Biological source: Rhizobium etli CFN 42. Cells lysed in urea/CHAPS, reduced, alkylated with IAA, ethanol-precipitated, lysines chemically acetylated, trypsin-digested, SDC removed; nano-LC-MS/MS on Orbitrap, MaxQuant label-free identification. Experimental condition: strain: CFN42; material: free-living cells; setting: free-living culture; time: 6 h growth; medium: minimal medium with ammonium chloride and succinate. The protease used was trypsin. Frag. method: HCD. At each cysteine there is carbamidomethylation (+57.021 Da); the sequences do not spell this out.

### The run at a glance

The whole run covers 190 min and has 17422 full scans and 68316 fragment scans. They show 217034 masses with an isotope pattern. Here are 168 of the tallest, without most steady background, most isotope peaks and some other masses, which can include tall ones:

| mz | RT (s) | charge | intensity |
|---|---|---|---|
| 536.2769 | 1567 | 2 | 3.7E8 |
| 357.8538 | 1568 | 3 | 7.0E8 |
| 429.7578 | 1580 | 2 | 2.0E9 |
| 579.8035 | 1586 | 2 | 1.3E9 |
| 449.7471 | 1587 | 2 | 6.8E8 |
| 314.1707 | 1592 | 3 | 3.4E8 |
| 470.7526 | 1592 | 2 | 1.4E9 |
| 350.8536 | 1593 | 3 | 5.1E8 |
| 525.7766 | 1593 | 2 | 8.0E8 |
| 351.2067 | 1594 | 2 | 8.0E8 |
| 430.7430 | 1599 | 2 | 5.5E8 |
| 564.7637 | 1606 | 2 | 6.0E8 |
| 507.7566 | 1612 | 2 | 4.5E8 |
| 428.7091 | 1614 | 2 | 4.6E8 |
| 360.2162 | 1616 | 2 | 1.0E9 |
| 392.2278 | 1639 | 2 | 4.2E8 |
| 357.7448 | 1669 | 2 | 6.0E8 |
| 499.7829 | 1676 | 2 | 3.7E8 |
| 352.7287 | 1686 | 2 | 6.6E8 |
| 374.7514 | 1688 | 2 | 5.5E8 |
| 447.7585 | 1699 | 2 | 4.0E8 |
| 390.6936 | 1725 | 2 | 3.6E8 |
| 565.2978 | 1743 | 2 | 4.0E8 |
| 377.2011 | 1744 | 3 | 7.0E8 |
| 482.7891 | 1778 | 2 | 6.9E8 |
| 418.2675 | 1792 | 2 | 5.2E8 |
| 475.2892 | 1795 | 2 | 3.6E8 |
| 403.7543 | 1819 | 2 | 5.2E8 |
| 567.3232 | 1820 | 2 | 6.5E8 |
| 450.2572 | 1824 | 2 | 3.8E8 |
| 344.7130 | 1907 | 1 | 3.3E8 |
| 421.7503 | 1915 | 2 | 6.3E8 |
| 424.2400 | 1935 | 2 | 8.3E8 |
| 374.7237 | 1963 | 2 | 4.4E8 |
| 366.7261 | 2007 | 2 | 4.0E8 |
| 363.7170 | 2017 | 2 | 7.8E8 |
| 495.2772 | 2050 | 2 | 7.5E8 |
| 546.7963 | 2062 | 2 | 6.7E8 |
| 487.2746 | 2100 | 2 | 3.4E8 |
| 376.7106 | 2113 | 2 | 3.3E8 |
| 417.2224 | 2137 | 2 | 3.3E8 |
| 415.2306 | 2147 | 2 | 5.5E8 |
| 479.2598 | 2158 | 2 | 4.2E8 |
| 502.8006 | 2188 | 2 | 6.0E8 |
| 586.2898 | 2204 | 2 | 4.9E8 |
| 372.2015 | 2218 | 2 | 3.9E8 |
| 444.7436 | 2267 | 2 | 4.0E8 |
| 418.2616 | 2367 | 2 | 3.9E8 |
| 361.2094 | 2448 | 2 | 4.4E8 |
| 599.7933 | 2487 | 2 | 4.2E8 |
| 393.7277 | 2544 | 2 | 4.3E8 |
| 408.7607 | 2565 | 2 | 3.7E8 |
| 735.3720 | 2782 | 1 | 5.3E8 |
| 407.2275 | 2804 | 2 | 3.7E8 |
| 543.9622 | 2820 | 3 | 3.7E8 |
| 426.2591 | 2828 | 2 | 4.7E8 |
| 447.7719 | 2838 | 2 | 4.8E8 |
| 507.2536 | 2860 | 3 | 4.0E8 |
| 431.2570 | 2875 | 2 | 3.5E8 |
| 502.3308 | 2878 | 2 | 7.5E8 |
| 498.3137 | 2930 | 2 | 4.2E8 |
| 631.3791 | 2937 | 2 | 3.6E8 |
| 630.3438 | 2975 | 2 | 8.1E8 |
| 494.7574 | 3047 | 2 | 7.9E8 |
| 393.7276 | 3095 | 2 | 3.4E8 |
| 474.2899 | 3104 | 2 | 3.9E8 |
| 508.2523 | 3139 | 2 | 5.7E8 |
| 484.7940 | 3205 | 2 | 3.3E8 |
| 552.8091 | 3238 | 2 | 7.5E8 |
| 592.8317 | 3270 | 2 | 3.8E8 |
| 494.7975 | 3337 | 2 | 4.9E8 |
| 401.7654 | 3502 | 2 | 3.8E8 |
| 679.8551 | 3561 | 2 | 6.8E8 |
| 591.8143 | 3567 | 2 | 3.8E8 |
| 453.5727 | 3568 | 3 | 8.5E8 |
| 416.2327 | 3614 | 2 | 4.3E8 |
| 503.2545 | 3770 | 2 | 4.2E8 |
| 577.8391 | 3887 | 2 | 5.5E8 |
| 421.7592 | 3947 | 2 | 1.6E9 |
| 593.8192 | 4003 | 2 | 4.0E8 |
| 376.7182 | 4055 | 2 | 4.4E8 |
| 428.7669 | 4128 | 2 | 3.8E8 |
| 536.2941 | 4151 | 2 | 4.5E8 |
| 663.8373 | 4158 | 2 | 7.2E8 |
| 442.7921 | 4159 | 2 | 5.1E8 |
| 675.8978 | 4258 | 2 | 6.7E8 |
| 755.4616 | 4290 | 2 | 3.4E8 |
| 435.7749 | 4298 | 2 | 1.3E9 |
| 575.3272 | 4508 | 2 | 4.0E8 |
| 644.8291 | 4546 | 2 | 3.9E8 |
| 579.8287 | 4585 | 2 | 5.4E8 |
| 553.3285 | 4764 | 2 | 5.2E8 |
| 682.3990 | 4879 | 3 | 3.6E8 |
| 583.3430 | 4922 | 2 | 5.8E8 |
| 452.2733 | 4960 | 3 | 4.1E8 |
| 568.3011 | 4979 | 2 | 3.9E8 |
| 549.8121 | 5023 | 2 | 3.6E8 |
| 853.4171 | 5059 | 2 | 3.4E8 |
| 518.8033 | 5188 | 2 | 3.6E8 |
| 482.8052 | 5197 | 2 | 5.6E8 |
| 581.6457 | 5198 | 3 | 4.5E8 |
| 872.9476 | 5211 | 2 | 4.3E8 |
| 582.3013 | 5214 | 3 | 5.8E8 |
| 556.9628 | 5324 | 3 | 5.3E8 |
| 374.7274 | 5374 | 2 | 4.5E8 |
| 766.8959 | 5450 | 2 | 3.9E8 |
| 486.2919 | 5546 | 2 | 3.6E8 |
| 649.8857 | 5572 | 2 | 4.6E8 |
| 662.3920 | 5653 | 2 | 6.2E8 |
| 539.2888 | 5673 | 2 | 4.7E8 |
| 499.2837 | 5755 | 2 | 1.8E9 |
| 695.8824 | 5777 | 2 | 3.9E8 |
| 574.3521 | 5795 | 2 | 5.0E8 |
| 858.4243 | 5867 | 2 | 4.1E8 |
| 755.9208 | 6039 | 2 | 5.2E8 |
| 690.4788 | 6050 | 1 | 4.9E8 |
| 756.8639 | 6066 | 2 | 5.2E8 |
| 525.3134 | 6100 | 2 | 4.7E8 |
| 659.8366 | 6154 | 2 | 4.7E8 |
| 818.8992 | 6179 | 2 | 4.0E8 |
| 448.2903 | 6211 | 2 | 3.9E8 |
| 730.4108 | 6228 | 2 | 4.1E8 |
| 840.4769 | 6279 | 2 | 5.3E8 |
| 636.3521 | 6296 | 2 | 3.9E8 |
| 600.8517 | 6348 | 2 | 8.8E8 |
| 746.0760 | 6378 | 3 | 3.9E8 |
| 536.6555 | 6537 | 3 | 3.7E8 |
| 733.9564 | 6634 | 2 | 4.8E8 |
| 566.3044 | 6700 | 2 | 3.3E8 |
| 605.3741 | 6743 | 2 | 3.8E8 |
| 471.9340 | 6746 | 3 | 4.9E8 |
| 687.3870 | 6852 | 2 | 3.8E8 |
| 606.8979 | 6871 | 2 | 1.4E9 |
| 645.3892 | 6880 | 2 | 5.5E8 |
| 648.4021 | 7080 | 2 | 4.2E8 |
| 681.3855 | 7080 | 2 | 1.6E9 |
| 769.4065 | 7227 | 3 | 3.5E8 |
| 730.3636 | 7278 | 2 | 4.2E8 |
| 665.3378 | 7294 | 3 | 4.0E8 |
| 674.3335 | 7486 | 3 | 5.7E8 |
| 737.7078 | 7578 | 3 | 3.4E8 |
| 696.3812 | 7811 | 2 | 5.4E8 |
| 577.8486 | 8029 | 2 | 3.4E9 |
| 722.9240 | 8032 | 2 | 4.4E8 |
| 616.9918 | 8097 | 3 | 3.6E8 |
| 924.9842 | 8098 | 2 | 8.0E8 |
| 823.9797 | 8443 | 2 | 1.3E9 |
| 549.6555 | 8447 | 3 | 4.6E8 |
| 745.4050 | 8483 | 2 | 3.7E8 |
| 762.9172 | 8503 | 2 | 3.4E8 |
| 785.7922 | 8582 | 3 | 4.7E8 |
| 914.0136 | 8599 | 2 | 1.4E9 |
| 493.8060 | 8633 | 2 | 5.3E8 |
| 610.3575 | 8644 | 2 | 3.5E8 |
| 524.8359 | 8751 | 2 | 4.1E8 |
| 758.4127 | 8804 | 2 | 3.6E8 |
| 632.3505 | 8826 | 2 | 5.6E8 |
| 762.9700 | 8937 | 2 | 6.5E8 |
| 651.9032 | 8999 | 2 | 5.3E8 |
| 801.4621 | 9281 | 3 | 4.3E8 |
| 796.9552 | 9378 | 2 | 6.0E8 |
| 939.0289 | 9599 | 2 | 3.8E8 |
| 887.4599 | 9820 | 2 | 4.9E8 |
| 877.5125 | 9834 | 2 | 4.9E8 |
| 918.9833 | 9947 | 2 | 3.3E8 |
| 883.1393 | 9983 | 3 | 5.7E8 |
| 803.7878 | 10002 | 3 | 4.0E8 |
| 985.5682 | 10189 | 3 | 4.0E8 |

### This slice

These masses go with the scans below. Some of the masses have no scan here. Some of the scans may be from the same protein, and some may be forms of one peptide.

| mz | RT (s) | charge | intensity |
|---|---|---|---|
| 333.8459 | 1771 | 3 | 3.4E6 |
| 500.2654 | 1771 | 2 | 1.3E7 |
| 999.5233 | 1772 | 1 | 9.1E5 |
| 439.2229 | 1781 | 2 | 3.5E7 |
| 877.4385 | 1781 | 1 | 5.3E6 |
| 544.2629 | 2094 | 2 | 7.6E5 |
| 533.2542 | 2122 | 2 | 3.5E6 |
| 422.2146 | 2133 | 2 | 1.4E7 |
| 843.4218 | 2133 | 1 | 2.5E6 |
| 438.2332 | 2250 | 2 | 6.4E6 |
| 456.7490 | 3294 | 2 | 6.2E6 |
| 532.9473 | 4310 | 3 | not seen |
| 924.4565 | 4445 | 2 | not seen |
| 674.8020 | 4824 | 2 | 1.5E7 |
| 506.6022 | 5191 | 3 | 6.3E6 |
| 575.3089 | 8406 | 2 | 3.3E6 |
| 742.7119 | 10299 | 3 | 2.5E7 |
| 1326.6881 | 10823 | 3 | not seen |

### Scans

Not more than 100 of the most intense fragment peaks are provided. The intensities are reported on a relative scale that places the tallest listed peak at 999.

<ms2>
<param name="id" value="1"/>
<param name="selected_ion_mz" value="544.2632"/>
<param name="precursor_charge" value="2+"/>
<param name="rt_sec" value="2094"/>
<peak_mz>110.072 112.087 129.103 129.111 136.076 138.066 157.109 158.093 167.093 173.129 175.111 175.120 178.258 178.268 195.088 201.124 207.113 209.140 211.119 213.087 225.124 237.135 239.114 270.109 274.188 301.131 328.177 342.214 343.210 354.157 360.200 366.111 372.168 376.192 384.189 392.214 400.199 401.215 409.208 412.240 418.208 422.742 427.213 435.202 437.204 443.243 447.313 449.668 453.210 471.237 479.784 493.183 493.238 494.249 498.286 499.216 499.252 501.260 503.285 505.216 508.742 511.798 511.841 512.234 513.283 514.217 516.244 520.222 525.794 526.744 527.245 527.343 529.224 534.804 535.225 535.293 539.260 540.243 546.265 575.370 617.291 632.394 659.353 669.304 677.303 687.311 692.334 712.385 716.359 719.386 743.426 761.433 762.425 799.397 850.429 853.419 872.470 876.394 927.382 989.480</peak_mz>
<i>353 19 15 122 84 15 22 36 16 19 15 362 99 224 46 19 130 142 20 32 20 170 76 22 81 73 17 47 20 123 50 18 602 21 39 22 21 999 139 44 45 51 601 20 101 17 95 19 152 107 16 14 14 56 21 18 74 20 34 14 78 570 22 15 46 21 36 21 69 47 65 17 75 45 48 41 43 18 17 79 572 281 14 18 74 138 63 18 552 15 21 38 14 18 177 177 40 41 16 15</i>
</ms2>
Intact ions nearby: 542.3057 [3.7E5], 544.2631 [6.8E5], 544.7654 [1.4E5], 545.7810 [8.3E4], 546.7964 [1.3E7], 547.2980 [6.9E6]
Hits: {"AYHVTDPER": "99%"}
From: Glucose-1-phosphate thymidylyltransferase (RHE_CH01512, Q2KA21)
What each peak is:
110.072: imm(H)
112.087: imm(R-NH3)
136.076: imm(Y)
157.109: y1-H2O
158.093: y1-NH3
173.129: int(VT-CO)
175.120: y1
201.124: int(VT)
207.113: a2
209.140: int(HV-CO)
213.087: int(DP)
237.135: int(HV)
301.131: int(YH)
354.157: b3-H2O
372.168: b3
384.189: y3-NH3
400.199: int(YHV)
401.215: y3
418.208: y7-H2O++
427.213: y7++
443.243: a4
453.210: int(HVTD)
471.237: b4
499.216: y4-NH3
508.742: y8++
516.244: y4
617.291: y5
669.304: b6-H2O
687.311: b6
716.359: y6
853.419: y7

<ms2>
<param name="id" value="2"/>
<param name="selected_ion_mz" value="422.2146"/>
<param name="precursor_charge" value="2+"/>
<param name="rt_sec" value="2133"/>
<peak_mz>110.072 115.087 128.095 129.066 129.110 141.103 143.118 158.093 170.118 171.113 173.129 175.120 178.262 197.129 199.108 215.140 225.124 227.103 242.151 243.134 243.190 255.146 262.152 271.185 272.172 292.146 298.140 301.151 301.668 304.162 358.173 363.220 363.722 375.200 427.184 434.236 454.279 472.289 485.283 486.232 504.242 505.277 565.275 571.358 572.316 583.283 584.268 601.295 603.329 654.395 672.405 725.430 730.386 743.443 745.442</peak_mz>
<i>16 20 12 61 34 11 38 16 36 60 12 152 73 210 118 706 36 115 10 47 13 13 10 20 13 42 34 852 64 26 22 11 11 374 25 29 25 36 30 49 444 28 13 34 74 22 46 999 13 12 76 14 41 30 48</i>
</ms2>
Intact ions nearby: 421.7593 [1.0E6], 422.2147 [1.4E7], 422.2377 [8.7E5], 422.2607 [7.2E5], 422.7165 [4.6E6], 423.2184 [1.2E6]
Hits: {"EIPEAER": "90%"}
From: CTP synthase (pyrG, Q2K871)
What each peak is:
158.093: y1-NH3
175.120: y1
199.108: int(PE-CO)
215.140: a2
225.124: b2-H2O
227.103: int(PE)
243.134: b2
292.146: y5-H2O++
298.140: int(PEA)
301.151: y5++
304.162: y2
358.173: y3-NH3
375.200: y3
427.184: int(PEAE)
486.232: y4-H2O
504.242: y4
583.283: y5-H2O
584.268: y5-NH3
601.295: y5

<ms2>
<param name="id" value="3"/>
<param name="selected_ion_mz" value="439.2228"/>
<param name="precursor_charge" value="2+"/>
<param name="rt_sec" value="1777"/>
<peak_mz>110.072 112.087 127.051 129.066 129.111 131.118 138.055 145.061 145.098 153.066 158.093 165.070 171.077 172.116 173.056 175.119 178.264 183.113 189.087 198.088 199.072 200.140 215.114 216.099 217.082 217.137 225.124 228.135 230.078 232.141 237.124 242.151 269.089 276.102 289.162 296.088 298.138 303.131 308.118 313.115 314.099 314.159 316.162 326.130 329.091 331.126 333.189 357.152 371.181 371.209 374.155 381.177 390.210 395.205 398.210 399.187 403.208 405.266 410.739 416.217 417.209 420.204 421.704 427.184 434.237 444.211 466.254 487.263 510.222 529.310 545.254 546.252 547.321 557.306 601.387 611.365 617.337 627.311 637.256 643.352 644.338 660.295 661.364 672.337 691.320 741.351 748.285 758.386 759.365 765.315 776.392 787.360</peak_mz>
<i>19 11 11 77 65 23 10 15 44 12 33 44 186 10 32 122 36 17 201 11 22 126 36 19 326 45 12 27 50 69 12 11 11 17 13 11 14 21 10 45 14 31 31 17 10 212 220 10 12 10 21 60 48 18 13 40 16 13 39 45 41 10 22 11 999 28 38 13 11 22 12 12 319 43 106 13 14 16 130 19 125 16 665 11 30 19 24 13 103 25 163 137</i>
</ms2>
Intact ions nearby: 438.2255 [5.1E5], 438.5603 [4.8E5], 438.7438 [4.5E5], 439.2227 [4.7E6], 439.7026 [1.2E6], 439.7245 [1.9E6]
Hits: {"TDNITTGR": "99%"}
From: CTP synthase (pyrG, Q2K871)
What each peak is:
112.087: imm(R-NH3)
158.093: y1-NH3
175.119: y1
189.087: a2
199.072: b2-H2O
200.140: int(NI-CO)
215.114: y2-NH3
217.082: b2
228.135: int(NI)
230.078: int(DN)
232.141: y2
303.131: a3
313.115: b3-H2O
314.099: b3-NH3
316.162: y3-NH3
331.126: b3
333.189: y3
416.217: a4
417.209: y4-NH3
427.184: b4-NH3
434.237: y4
444.211: b4
529.310: y5-H2O
545.254: b5
547.321: y5
643.352: y6-H2O
644.338: y6-NH3
661.364: y6
758.386: y7-H2O
759.365: y7-NH3
776.392: y7

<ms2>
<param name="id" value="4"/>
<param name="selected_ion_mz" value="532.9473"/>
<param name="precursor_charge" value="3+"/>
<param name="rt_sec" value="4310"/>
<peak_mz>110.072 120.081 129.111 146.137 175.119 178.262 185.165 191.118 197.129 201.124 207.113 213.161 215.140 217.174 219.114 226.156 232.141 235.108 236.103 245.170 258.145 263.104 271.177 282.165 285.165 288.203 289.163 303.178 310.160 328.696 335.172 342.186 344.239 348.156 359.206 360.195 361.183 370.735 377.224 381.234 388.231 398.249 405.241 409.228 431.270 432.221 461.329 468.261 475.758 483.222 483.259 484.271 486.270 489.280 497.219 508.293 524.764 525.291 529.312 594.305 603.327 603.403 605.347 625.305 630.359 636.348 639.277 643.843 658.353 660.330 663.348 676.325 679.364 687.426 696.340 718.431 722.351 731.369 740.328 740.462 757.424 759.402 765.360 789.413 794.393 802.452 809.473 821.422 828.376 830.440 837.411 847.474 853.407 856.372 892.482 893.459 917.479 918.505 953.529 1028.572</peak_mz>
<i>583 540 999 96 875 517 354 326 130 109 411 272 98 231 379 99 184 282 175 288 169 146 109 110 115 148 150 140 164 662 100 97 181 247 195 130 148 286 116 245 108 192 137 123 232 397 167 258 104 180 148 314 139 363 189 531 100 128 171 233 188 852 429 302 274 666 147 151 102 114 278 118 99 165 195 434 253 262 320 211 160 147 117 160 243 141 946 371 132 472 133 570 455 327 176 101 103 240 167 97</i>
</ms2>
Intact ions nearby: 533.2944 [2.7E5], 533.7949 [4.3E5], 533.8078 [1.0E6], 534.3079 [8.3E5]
Hits: no reliable match

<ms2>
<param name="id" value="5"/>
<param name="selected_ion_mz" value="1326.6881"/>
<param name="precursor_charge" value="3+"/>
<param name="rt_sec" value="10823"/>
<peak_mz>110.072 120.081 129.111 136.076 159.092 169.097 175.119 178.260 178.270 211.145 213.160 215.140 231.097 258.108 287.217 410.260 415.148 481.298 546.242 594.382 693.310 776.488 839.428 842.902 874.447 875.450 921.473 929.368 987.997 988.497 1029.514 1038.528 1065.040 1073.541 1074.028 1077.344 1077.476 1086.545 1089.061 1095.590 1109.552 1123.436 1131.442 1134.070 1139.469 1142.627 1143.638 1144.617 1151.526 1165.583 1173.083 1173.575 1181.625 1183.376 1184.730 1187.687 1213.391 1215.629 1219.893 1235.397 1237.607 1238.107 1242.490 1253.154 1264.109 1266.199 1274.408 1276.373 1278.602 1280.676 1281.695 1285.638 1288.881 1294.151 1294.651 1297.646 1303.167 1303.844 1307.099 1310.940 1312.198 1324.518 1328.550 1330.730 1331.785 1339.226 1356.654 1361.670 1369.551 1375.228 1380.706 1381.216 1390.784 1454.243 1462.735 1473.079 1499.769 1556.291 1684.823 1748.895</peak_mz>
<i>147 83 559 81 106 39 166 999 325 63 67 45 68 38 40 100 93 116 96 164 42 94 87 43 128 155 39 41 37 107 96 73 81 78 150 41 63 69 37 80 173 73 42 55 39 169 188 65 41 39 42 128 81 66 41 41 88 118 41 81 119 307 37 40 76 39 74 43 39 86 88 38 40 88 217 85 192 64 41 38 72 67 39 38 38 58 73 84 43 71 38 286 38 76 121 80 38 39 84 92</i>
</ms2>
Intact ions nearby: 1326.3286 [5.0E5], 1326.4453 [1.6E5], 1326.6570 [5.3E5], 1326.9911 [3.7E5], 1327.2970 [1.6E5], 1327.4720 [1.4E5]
Hits: unidentified

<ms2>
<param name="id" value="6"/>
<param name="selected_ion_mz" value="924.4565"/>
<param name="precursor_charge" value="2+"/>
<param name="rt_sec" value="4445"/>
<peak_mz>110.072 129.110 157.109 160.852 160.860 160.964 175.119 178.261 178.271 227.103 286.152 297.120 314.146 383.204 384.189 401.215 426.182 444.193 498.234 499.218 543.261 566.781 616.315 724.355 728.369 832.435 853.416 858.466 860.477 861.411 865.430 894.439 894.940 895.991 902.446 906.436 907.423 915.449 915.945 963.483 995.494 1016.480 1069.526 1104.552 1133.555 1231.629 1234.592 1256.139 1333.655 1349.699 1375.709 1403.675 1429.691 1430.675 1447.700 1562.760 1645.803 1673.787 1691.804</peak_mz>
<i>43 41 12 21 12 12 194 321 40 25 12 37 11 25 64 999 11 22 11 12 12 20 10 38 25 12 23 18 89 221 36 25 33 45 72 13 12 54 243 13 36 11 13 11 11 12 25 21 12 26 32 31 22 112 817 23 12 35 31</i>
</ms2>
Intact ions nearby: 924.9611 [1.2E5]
Against scan 1, this peptide measures about 760.39 Da heavier. Recurring here: that scan's y1, y3 and y7. Shifted by that mass: scan 1's b4 to 1231.629 (b11 here), b6 to 1447.700 (b13 here).
Hits: {"REGATVFAYHVTDPER": "99%"}
From: Glucose-1-phosphate thymidylyltransferase (RHE_CH01512, Q2KA21)
What each peak is:
110.072: imm(H)
157.109: y1-H2O
175.119: y1
227.103: int(PE)
286.152: b2
383.204: y3-H2O
384.189: y3-NH3
401.215: y3
498.234: b5-NH3
499.218: y4-NH3
566.781: b10++
616.315: b11++
724.355: b13++
832.435: b8
853.416: y7
915.449: precursor-H2O++
915.945: precursor-NH3++
995.494: b9
1016.480: y8
1231.629: b11
1234.592: y10
1333.655: y11
1429.691: b13-H2O
1430.675: b13-NH3
1447.700: b13
1562.760: y14
1645.803: a15
1673.787: b15
1691.804: y15

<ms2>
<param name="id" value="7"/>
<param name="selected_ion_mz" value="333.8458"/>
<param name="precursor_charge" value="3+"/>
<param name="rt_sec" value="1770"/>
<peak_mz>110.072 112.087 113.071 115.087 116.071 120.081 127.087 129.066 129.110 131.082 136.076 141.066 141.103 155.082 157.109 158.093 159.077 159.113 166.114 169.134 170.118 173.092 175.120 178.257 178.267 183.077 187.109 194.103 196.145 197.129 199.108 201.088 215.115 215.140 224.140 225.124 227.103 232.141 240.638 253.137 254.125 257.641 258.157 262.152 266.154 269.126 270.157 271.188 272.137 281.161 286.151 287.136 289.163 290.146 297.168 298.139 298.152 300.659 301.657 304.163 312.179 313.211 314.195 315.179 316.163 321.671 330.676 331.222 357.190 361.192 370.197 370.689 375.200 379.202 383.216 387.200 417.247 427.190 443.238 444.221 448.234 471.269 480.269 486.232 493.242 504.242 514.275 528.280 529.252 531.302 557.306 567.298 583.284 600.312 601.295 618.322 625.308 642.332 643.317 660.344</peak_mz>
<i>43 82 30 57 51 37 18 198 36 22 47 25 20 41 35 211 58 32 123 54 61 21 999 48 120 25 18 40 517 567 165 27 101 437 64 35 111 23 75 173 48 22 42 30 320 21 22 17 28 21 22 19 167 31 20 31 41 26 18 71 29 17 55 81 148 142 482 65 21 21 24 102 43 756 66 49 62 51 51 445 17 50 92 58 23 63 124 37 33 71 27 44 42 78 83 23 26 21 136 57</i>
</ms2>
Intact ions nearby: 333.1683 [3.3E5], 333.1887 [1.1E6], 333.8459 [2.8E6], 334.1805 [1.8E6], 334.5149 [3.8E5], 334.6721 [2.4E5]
Compared with scan 2, the neutral mass is about 156.10 Da heavier. Shared peaks include scan 2's y1. Moved by the same mass, divided by the ion's charge: that scan's y3 to 531.302 (y4 here), y4 to 660.344 (y5 here), y5++ to 379.202 (y6++ here).
Hits: {"EIPEAERR": "99%"}
From: CTP synthase (pyrG, Q2K871)
What each peak is:
112.087: imm(R-NH3)
157.109: y1-H2O
158.093: y1-NH3
166.114: y2++
173.092: int(EA-CO)
175.120: y1
183.077: int(EA-H2O)
199.108: int(PE-CO)
201.088: int(EA)
215.140: a2
225.124: b2-H2O
227.103: int(PE)
253.137: y6+++
257.641: y4-NH3++
258.157: int(ER-CO)
266.154: y4++
286.151: int(ER)
298.139: int(PEA)
313.211: y2-H2O
314.195: y2-NH3
321.671: y5-H2O++
330.676: y5++
331.222: y2
357.190: int(AER)
370.197: y6-H2O++
370.689: y6-NH3++
379.202: y6++
443.238: y3-NH3
486.232: int(EAER)
514.275: y4-NH3
531.302: y4
583.284: int(PEAER)
642.332: y5-H2O
643.317: y5-NH3
660.344: y5

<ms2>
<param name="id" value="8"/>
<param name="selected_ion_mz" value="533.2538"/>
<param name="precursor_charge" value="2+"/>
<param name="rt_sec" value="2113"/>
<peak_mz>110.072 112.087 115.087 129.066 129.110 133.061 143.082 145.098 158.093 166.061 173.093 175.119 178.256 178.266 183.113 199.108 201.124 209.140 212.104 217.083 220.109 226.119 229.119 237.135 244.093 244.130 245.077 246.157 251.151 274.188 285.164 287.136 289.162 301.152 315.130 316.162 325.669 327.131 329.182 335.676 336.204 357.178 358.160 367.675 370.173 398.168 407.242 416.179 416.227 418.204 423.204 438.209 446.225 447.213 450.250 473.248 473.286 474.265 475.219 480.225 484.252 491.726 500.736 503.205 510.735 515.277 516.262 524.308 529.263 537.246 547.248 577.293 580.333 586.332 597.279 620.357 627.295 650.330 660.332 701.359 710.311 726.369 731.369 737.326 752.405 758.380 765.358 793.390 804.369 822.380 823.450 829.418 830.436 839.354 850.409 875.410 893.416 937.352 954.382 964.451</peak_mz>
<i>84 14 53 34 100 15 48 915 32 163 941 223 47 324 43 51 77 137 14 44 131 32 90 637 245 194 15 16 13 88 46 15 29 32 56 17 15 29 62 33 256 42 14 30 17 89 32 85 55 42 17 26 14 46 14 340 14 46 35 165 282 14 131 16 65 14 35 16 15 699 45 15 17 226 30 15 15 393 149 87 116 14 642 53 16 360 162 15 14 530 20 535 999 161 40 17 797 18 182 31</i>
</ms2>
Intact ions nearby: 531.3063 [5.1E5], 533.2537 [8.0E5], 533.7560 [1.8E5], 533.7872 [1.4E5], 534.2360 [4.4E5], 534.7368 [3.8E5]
Hits: {"TAAGDLGGTM[Oxidation]R": "99%"}
From: CTP synthase (pyrG, Q2K871)
What each peak is:
112.087: imm(R-NH3)
115.087: int(AA-CO)
129.066: int(AG)
143.082: int(AA)
145.098: a2
158.093: y1-NH3
173.093: b2
175.119: y1
226.119: b3-H2O
244.093: int(AGD)
244.130: b3
301.152: b4
315.130: int(AAGD)
325.669: y6++
329.182: int(LGGT)
357.178: int(AGDL)
398.168: b5-H2O
416.179: b5
416.227: y4-CH4SO
423.204: y3
438.209: y9-H2O++
447.213: y9++
473.248: y5-CH4SO
480.225: y4
529.263: b6
537.246: y5
586.332: y6-CH4SO
650.330: y6
701.359: y7-CH4SO
758.380: y8-CH4SO
765.358: y7
804.369: y8-H2O
822.380: y8
829.418: y9-CH4SO
875.410: y9-H2O
893.416: y9
964.451: y10
Likely co-fragmented peptide: LDEYEREN (2+, m/z 534.24): y1 133.061, b2 229.119, b3 358.160, y3 418.204, y4 547.248, y5 710.311, y6 839.354, y7 954.382

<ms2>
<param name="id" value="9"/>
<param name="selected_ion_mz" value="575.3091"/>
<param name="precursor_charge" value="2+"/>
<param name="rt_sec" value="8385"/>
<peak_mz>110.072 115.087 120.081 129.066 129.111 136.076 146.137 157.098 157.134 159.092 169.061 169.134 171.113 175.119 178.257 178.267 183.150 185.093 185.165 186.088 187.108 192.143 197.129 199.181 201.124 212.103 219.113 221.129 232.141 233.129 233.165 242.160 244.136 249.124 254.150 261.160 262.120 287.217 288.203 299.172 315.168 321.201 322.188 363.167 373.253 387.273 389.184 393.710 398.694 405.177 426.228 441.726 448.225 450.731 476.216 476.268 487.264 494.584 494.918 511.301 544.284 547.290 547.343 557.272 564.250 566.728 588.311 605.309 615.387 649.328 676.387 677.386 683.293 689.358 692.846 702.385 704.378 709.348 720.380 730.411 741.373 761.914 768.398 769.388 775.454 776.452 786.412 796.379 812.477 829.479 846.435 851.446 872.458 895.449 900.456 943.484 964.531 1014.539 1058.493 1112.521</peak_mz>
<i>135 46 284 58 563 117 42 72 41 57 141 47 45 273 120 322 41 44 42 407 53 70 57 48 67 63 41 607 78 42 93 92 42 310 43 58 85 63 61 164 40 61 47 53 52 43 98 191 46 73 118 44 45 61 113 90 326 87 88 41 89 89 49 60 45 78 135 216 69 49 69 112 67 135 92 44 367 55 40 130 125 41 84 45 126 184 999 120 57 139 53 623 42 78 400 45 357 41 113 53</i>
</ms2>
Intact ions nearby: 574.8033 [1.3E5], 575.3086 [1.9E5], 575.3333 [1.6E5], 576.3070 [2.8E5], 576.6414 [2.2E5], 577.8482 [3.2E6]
Hits: {"GQLFVELMGR": "99%"}
From: Glucose-1-phosphate thymidylyltransferase (RHE_CH01512, Q2KA21)
What each peak is:
120.081: imm(F)
169.061: b2-NH3
175.119: y1
186.088: b2
232.141: y2
299.172: b3
426.228: y7++
476.268: y4
605.309: y5
704.378: y6
851.446: y7
964.531: y8

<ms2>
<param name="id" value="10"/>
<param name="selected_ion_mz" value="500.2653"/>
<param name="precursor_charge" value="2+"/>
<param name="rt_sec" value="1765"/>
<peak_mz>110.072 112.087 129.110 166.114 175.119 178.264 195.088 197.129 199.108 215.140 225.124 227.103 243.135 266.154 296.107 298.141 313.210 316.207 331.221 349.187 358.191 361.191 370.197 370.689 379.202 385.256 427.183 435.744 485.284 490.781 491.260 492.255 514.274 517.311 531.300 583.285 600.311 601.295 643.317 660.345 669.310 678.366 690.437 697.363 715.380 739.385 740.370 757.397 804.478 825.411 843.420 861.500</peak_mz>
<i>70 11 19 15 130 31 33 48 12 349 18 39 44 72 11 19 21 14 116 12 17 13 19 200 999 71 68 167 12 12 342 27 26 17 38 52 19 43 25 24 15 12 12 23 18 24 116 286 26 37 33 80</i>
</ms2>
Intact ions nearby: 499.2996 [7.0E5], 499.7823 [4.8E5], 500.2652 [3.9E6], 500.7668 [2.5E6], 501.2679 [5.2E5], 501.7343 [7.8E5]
Same neutral mass as scan 7, in a different charge state and at about the same time. Recurring here: that scan's y1, y2, y4, y4++, y5 and y6++.
Hits: {"EIPEAERR": "99%"}
From: CTP synthase (pyrG, Q2K871)
What each peak is:
112.087: imm(R-NH3)
175.119: y1
199.108: int(PE-CO)
215.140: a2
225.124: b2-H2O
227.103: int(PE)
243.135: b2
266.154: y4++
298.141: int(PEA)
313.210: y2-H2O
331.221: y2
370.197: y6-H2O++
370.689: y6-NH3++
379.202: y6++
427.183: int(PEAE)
435.744: y7++
491.260: precursor-H2O++
514.274: y4-NH3
531.300: y4
583.285: int(PEAER)
643.317: y5-NH3
660.345: y5
669.310: b6
739.385: y6-H2O
740.370: y6-NH3
757.397: y6
825.411: b7

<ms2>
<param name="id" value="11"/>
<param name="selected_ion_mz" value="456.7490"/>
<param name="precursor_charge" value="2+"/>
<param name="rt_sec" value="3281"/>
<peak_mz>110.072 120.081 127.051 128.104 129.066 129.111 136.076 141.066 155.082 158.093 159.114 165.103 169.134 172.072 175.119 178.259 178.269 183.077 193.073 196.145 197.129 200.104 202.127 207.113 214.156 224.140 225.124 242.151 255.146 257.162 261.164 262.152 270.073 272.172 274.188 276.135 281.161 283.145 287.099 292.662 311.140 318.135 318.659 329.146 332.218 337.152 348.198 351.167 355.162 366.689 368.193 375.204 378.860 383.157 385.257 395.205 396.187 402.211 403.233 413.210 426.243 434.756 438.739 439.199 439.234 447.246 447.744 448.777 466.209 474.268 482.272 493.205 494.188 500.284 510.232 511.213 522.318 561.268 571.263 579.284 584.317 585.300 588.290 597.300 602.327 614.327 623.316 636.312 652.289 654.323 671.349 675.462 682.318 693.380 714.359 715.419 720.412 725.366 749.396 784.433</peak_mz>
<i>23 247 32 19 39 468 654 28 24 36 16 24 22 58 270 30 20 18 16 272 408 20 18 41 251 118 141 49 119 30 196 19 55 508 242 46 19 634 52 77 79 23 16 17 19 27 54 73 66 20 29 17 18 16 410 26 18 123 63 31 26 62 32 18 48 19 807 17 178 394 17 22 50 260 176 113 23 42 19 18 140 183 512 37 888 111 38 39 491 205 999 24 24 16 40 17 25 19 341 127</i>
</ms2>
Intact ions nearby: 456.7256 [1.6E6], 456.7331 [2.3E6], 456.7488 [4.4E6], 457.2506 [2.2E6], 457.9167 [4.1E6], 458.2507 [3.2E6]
Hits: {"QLGNDLPR": "99%"}
From: CTP synthase (pyrG, Q2K871)
What each peak is:
158.093: y1-NH3
175.119: y1
214.156: a2
224.140: b2-H2O
225.124: b2-NH3
242.151: b2
255.146: y2-NH3
272.172: y2
281.161: b3-H2O
287.099: int(GND)
385.257: y3
395.205: b4-H2O
396.187: b4-NH3
447.744: precursor-H2O++
482.272: y4-H2O
500.284: y4
510.232: b5-H2O
511.213: b5-NH3
597.300: y5-NH3
614.327: y5
623.316: b6-H2O
654.323: y6-NH3
671.349: y6
784.433: y7
Likely co-fragmented peptide: YFQAEVR (2+, m/z 456.73): y2 274.188, b2 311.140, y3 403.233, b3 439.199, y4 474.268, y5 602.327, y6 749.396

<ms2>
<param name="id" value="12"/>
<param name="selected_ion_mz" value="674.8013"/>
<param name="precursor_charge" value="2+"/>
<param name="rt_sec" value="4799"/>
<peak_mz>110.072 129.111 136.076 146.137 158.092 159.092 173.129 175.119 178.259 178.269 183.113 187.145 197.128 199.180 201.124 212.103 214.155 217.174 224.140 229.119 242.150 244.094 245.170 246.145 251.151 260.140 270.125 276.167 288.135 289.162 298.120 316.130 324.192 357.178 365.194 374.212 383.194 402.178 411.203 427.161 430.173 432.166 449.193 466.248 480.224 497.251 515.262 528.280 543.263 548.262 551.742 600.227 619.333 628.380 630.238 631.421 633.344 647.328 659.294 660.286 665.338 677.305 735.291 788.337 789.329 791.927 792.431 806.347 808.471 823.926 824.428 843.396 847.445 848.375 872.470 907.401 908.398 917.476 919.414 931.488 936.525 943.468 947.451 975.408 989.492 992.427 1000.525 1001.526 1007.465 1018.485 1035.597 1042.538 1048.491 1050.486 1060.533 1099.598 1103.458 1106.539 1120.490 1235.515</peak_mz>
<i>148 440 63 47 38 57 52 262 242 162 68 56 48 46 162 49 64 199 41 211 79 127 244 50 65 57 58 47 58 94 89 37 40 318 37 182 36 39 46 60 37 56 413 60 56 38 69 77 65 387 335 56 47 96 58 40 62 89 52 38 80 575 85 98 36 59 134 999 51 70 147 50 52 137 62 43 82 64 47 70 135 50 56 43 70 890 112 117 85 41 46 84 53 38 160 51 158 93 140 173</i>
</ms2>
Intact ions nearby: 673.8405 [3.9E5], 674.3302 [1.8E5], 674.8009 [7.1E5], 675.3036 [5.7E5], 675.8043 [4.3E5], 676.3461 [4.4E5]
Hits: {"LDQWEEVCNR": "99%"}
From: CTP synthase (pyrG, Q2K871)
What each peak is:
158.092: y1-NH3
159.092: imm(W)
175.119: y1
201.124: a2
229.119: b2
244.094: int(DQ)
288.135: int(WE-CO)
289.162: y2
298.120: int(WE-H2O)
316.130: int(WE)
357.178: b3
430.173: int(DQW)
432.166: y3-NH3
449.193: y3
548.262: y4
551.742: y8-H2O++
659.294: y5-H2O
677.305: y5
788.337: y6-H2O
789.329: y6-NH3
806.347: y6
975.408: y7-NH3
992.427: y7
1103.458: y8-NH3
1120.490: y8
1235.515: y9

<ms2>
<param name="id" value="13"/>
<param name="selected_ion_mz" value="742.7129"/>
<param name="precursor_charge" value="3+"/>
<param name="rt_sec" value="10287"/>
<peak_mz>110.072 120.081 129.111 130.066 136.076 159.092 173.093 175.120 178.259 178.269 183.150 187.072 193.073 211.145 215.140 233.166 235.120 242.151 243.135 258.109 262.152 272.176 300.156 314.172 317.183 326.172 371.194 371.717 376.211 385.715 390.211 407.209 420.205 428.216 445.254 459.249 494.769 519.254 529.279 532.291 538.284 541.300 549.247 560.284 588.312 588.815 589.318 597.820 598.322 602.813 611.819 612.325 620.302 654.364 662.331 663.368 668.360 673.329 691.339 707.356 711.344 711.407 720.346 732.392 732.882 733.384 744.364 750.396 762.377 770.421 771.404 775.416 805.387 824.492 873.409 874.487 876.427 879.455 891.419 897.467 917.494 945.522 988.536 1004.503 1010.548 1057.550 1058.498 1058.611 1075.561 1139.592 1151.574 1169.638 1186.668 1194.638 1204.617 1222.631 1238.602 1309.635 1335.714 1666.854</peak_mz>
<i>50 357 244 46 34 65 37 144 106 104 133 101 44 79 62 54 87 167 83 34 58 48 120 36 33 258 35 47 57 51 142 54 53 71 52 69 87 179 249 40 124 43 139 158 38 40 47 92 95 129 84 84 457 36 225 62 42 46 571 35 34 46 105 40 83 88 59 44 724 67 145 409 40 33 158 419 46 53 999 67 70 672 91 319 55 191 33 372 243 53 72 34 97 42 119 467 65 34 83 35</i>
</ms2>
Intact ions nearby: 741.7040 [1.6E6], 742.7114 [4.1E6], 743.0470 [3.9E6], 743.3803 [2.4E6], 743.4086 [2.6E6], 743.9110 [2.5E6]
Hits: {"PLDPHPLFASFIEAATEQSR": "99%"}
From: CTP synthase (pyrG, Q2K871)
What each peak is:
110.072: imm(H)
120.081: imm(F)
173.093: int(AT)
175.120: y1
183.150: a2
211.145: b2
215.140: int(IE-CO)
235.120: int(PH)
243.135: int(IE)
258.109: int(EQ)
262.152: y2
314.172: int(IEA)
326.172: b3
385.715: b7++
390.211: y3
445.254: int(PHPL)
459.249: b8++
494.769: b9++
519.254: y4
529.279: b10-H2O++
532.291: a5
538.284: b10++
560.284: b5
602.813: b11-H2O++
611.819: b11++
612.325: b11++ 13C
620.302: y5
663.368: int(PHPLFA)
668.360: b12++
673.329: y6-H2O
691.339: y6
720.346: y13-NH3++
732.882: b13++
733.384: b13++ 13C
744.364: y7-H2O
762.377: y7
770.421: b7
873.409: y8-H2O
891.419: y8
917.494: b8
988.536: b9
1004.503: y9
1057.550: b10-H2O
1075.561: b10
1151.574: y10
1194.638: a11
1204.617: b11-H2O
1222.631: b11
1238.602: y11
1309.635: y12
1335.714: b12
1666.854: y15

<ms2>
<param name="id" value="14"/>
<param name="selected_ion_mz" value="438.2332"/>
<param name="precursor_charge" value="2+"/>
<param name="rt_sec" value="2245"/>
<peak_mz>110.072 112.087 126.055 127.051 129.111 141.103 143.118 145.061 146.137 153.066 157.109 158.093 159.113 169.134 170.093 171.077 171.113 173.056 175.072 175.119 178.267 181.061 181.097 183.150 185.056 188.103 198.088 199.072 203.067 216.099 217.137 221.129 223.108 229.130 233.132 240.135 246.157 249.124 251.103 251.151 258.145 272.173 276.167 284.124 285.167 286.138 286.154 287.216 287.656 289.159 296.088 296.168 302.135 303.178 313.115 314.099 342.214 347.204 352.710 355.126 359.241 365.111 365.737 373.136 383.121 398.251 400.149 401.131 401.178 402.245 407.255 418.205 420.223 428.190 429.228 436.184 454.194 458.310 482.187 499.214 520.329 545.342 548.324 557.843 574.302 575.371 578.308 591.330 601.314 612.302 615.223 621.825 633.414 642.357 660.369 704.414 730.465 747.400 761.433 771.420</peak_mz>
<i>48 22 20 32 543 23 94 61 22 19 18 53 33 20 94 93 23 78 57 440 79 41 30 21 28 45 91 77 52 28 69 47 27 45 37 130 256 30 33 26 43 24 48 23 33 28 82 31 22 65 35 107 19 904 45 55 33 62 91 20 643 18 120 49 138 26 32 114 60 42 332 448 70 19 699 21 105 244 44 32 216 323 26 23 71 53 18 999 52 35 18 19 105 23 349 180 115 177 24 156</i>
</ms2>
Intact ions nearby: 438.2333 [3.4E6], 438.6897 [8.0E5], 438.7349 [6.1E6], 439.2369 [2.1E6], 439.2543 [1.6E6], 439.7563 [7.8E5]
Hits: {"QSDSVLAR": "99%"}
From: Probable sugar ABC transporter, substrate-binding protein (RHE_CH01555, Q2K9X9)
What each peak is:
112.087: imm(R-NH3)
157.109: y1-H2O
158.093: y1-NH3
175.119: y1
188.103: a2
198.088: b2-H2O
199.072: b2-NH3
216.099: b2
229.130: y2-NH3
246.157: y2
284.124: int(DSV-H2O)
302.135: int(DSV)
313.115: b3-H2O
314.099: b3-NH3
342.214: y3-NH3
359.241: y3
400.149: b4-H2O
401.131: b4-NH3
429.228: precursor-H2O++
458.310: y4
499.214: b5-H2O
545.342: y5
612.302: b6-H2O
642.357: y6-H2O
660.369: y6
747.400: y7

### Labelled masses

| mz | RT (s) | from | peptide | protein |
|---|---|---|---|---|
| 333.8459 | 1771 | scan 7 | EIPEAERR | pyrG |
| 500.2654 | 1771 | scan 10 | EIPEAERR | pyrG |
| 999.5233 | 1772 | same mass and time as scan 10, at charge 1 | EIPEAERR | pyrG |
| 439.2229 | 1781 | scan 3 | TDNITTGR | pyrG |
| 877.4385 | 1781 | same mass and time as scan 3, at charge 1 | TDNITTGR | pyrG |
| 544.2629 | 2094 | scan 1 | AYHVTDPER | Glucose-1-phosphate thymidylyltransferase (Q2KA21) |
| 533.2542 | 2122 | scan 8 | TAAGDLGGTM[Oxidation]R | pyrG |
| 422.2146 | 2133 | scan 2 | EIPEAER | pyrG |
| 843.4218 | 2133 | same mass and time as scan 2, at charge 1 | EIPEAER | pyrG |
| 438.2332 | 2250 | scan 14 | QSDSVLAR | Probable sugar ABC transporter, substrate-binding protein (Q2K9X9) |
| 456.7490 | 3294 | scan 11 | QLGNDLPR | pyrG |
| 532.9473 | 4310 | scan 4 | unknown | - |
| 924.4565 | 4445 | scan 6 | REGATVFAYHVTDPER | Glucose-1-phosphate thymidylyltransferase (Q2KA21) |
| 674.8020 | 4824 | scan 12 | LDQWEEVCNR | pyrG |
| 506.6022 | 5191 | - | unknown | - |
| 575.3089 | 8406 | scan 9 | GQLFVELMGR | Glucose-1-phosphate thymidylyltransferase (Q2KA21) |
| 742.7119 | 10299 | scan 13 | PLDPHPLFASFIEAATEQSR | pyrG |
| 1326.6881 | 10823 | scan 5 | unknown | - |

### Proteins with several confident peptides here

- Scans 1, 6 and 9: 3 peptides of Glucose-1-phosphate thymidylyltransferase (RHE_CH01512, Q2KA21). These scans cover residues 127-142 and 208-217 of its 289 residues.
- Scans 2, 3, 7, 8, 10, 11, 12 and 13: 7 peptides of CTP synthase (pyrG, Q2K871). These scans cover residues 86-93, 158-165, 214-221, 273-282, 429-439 and 521-540 of its 542 residues.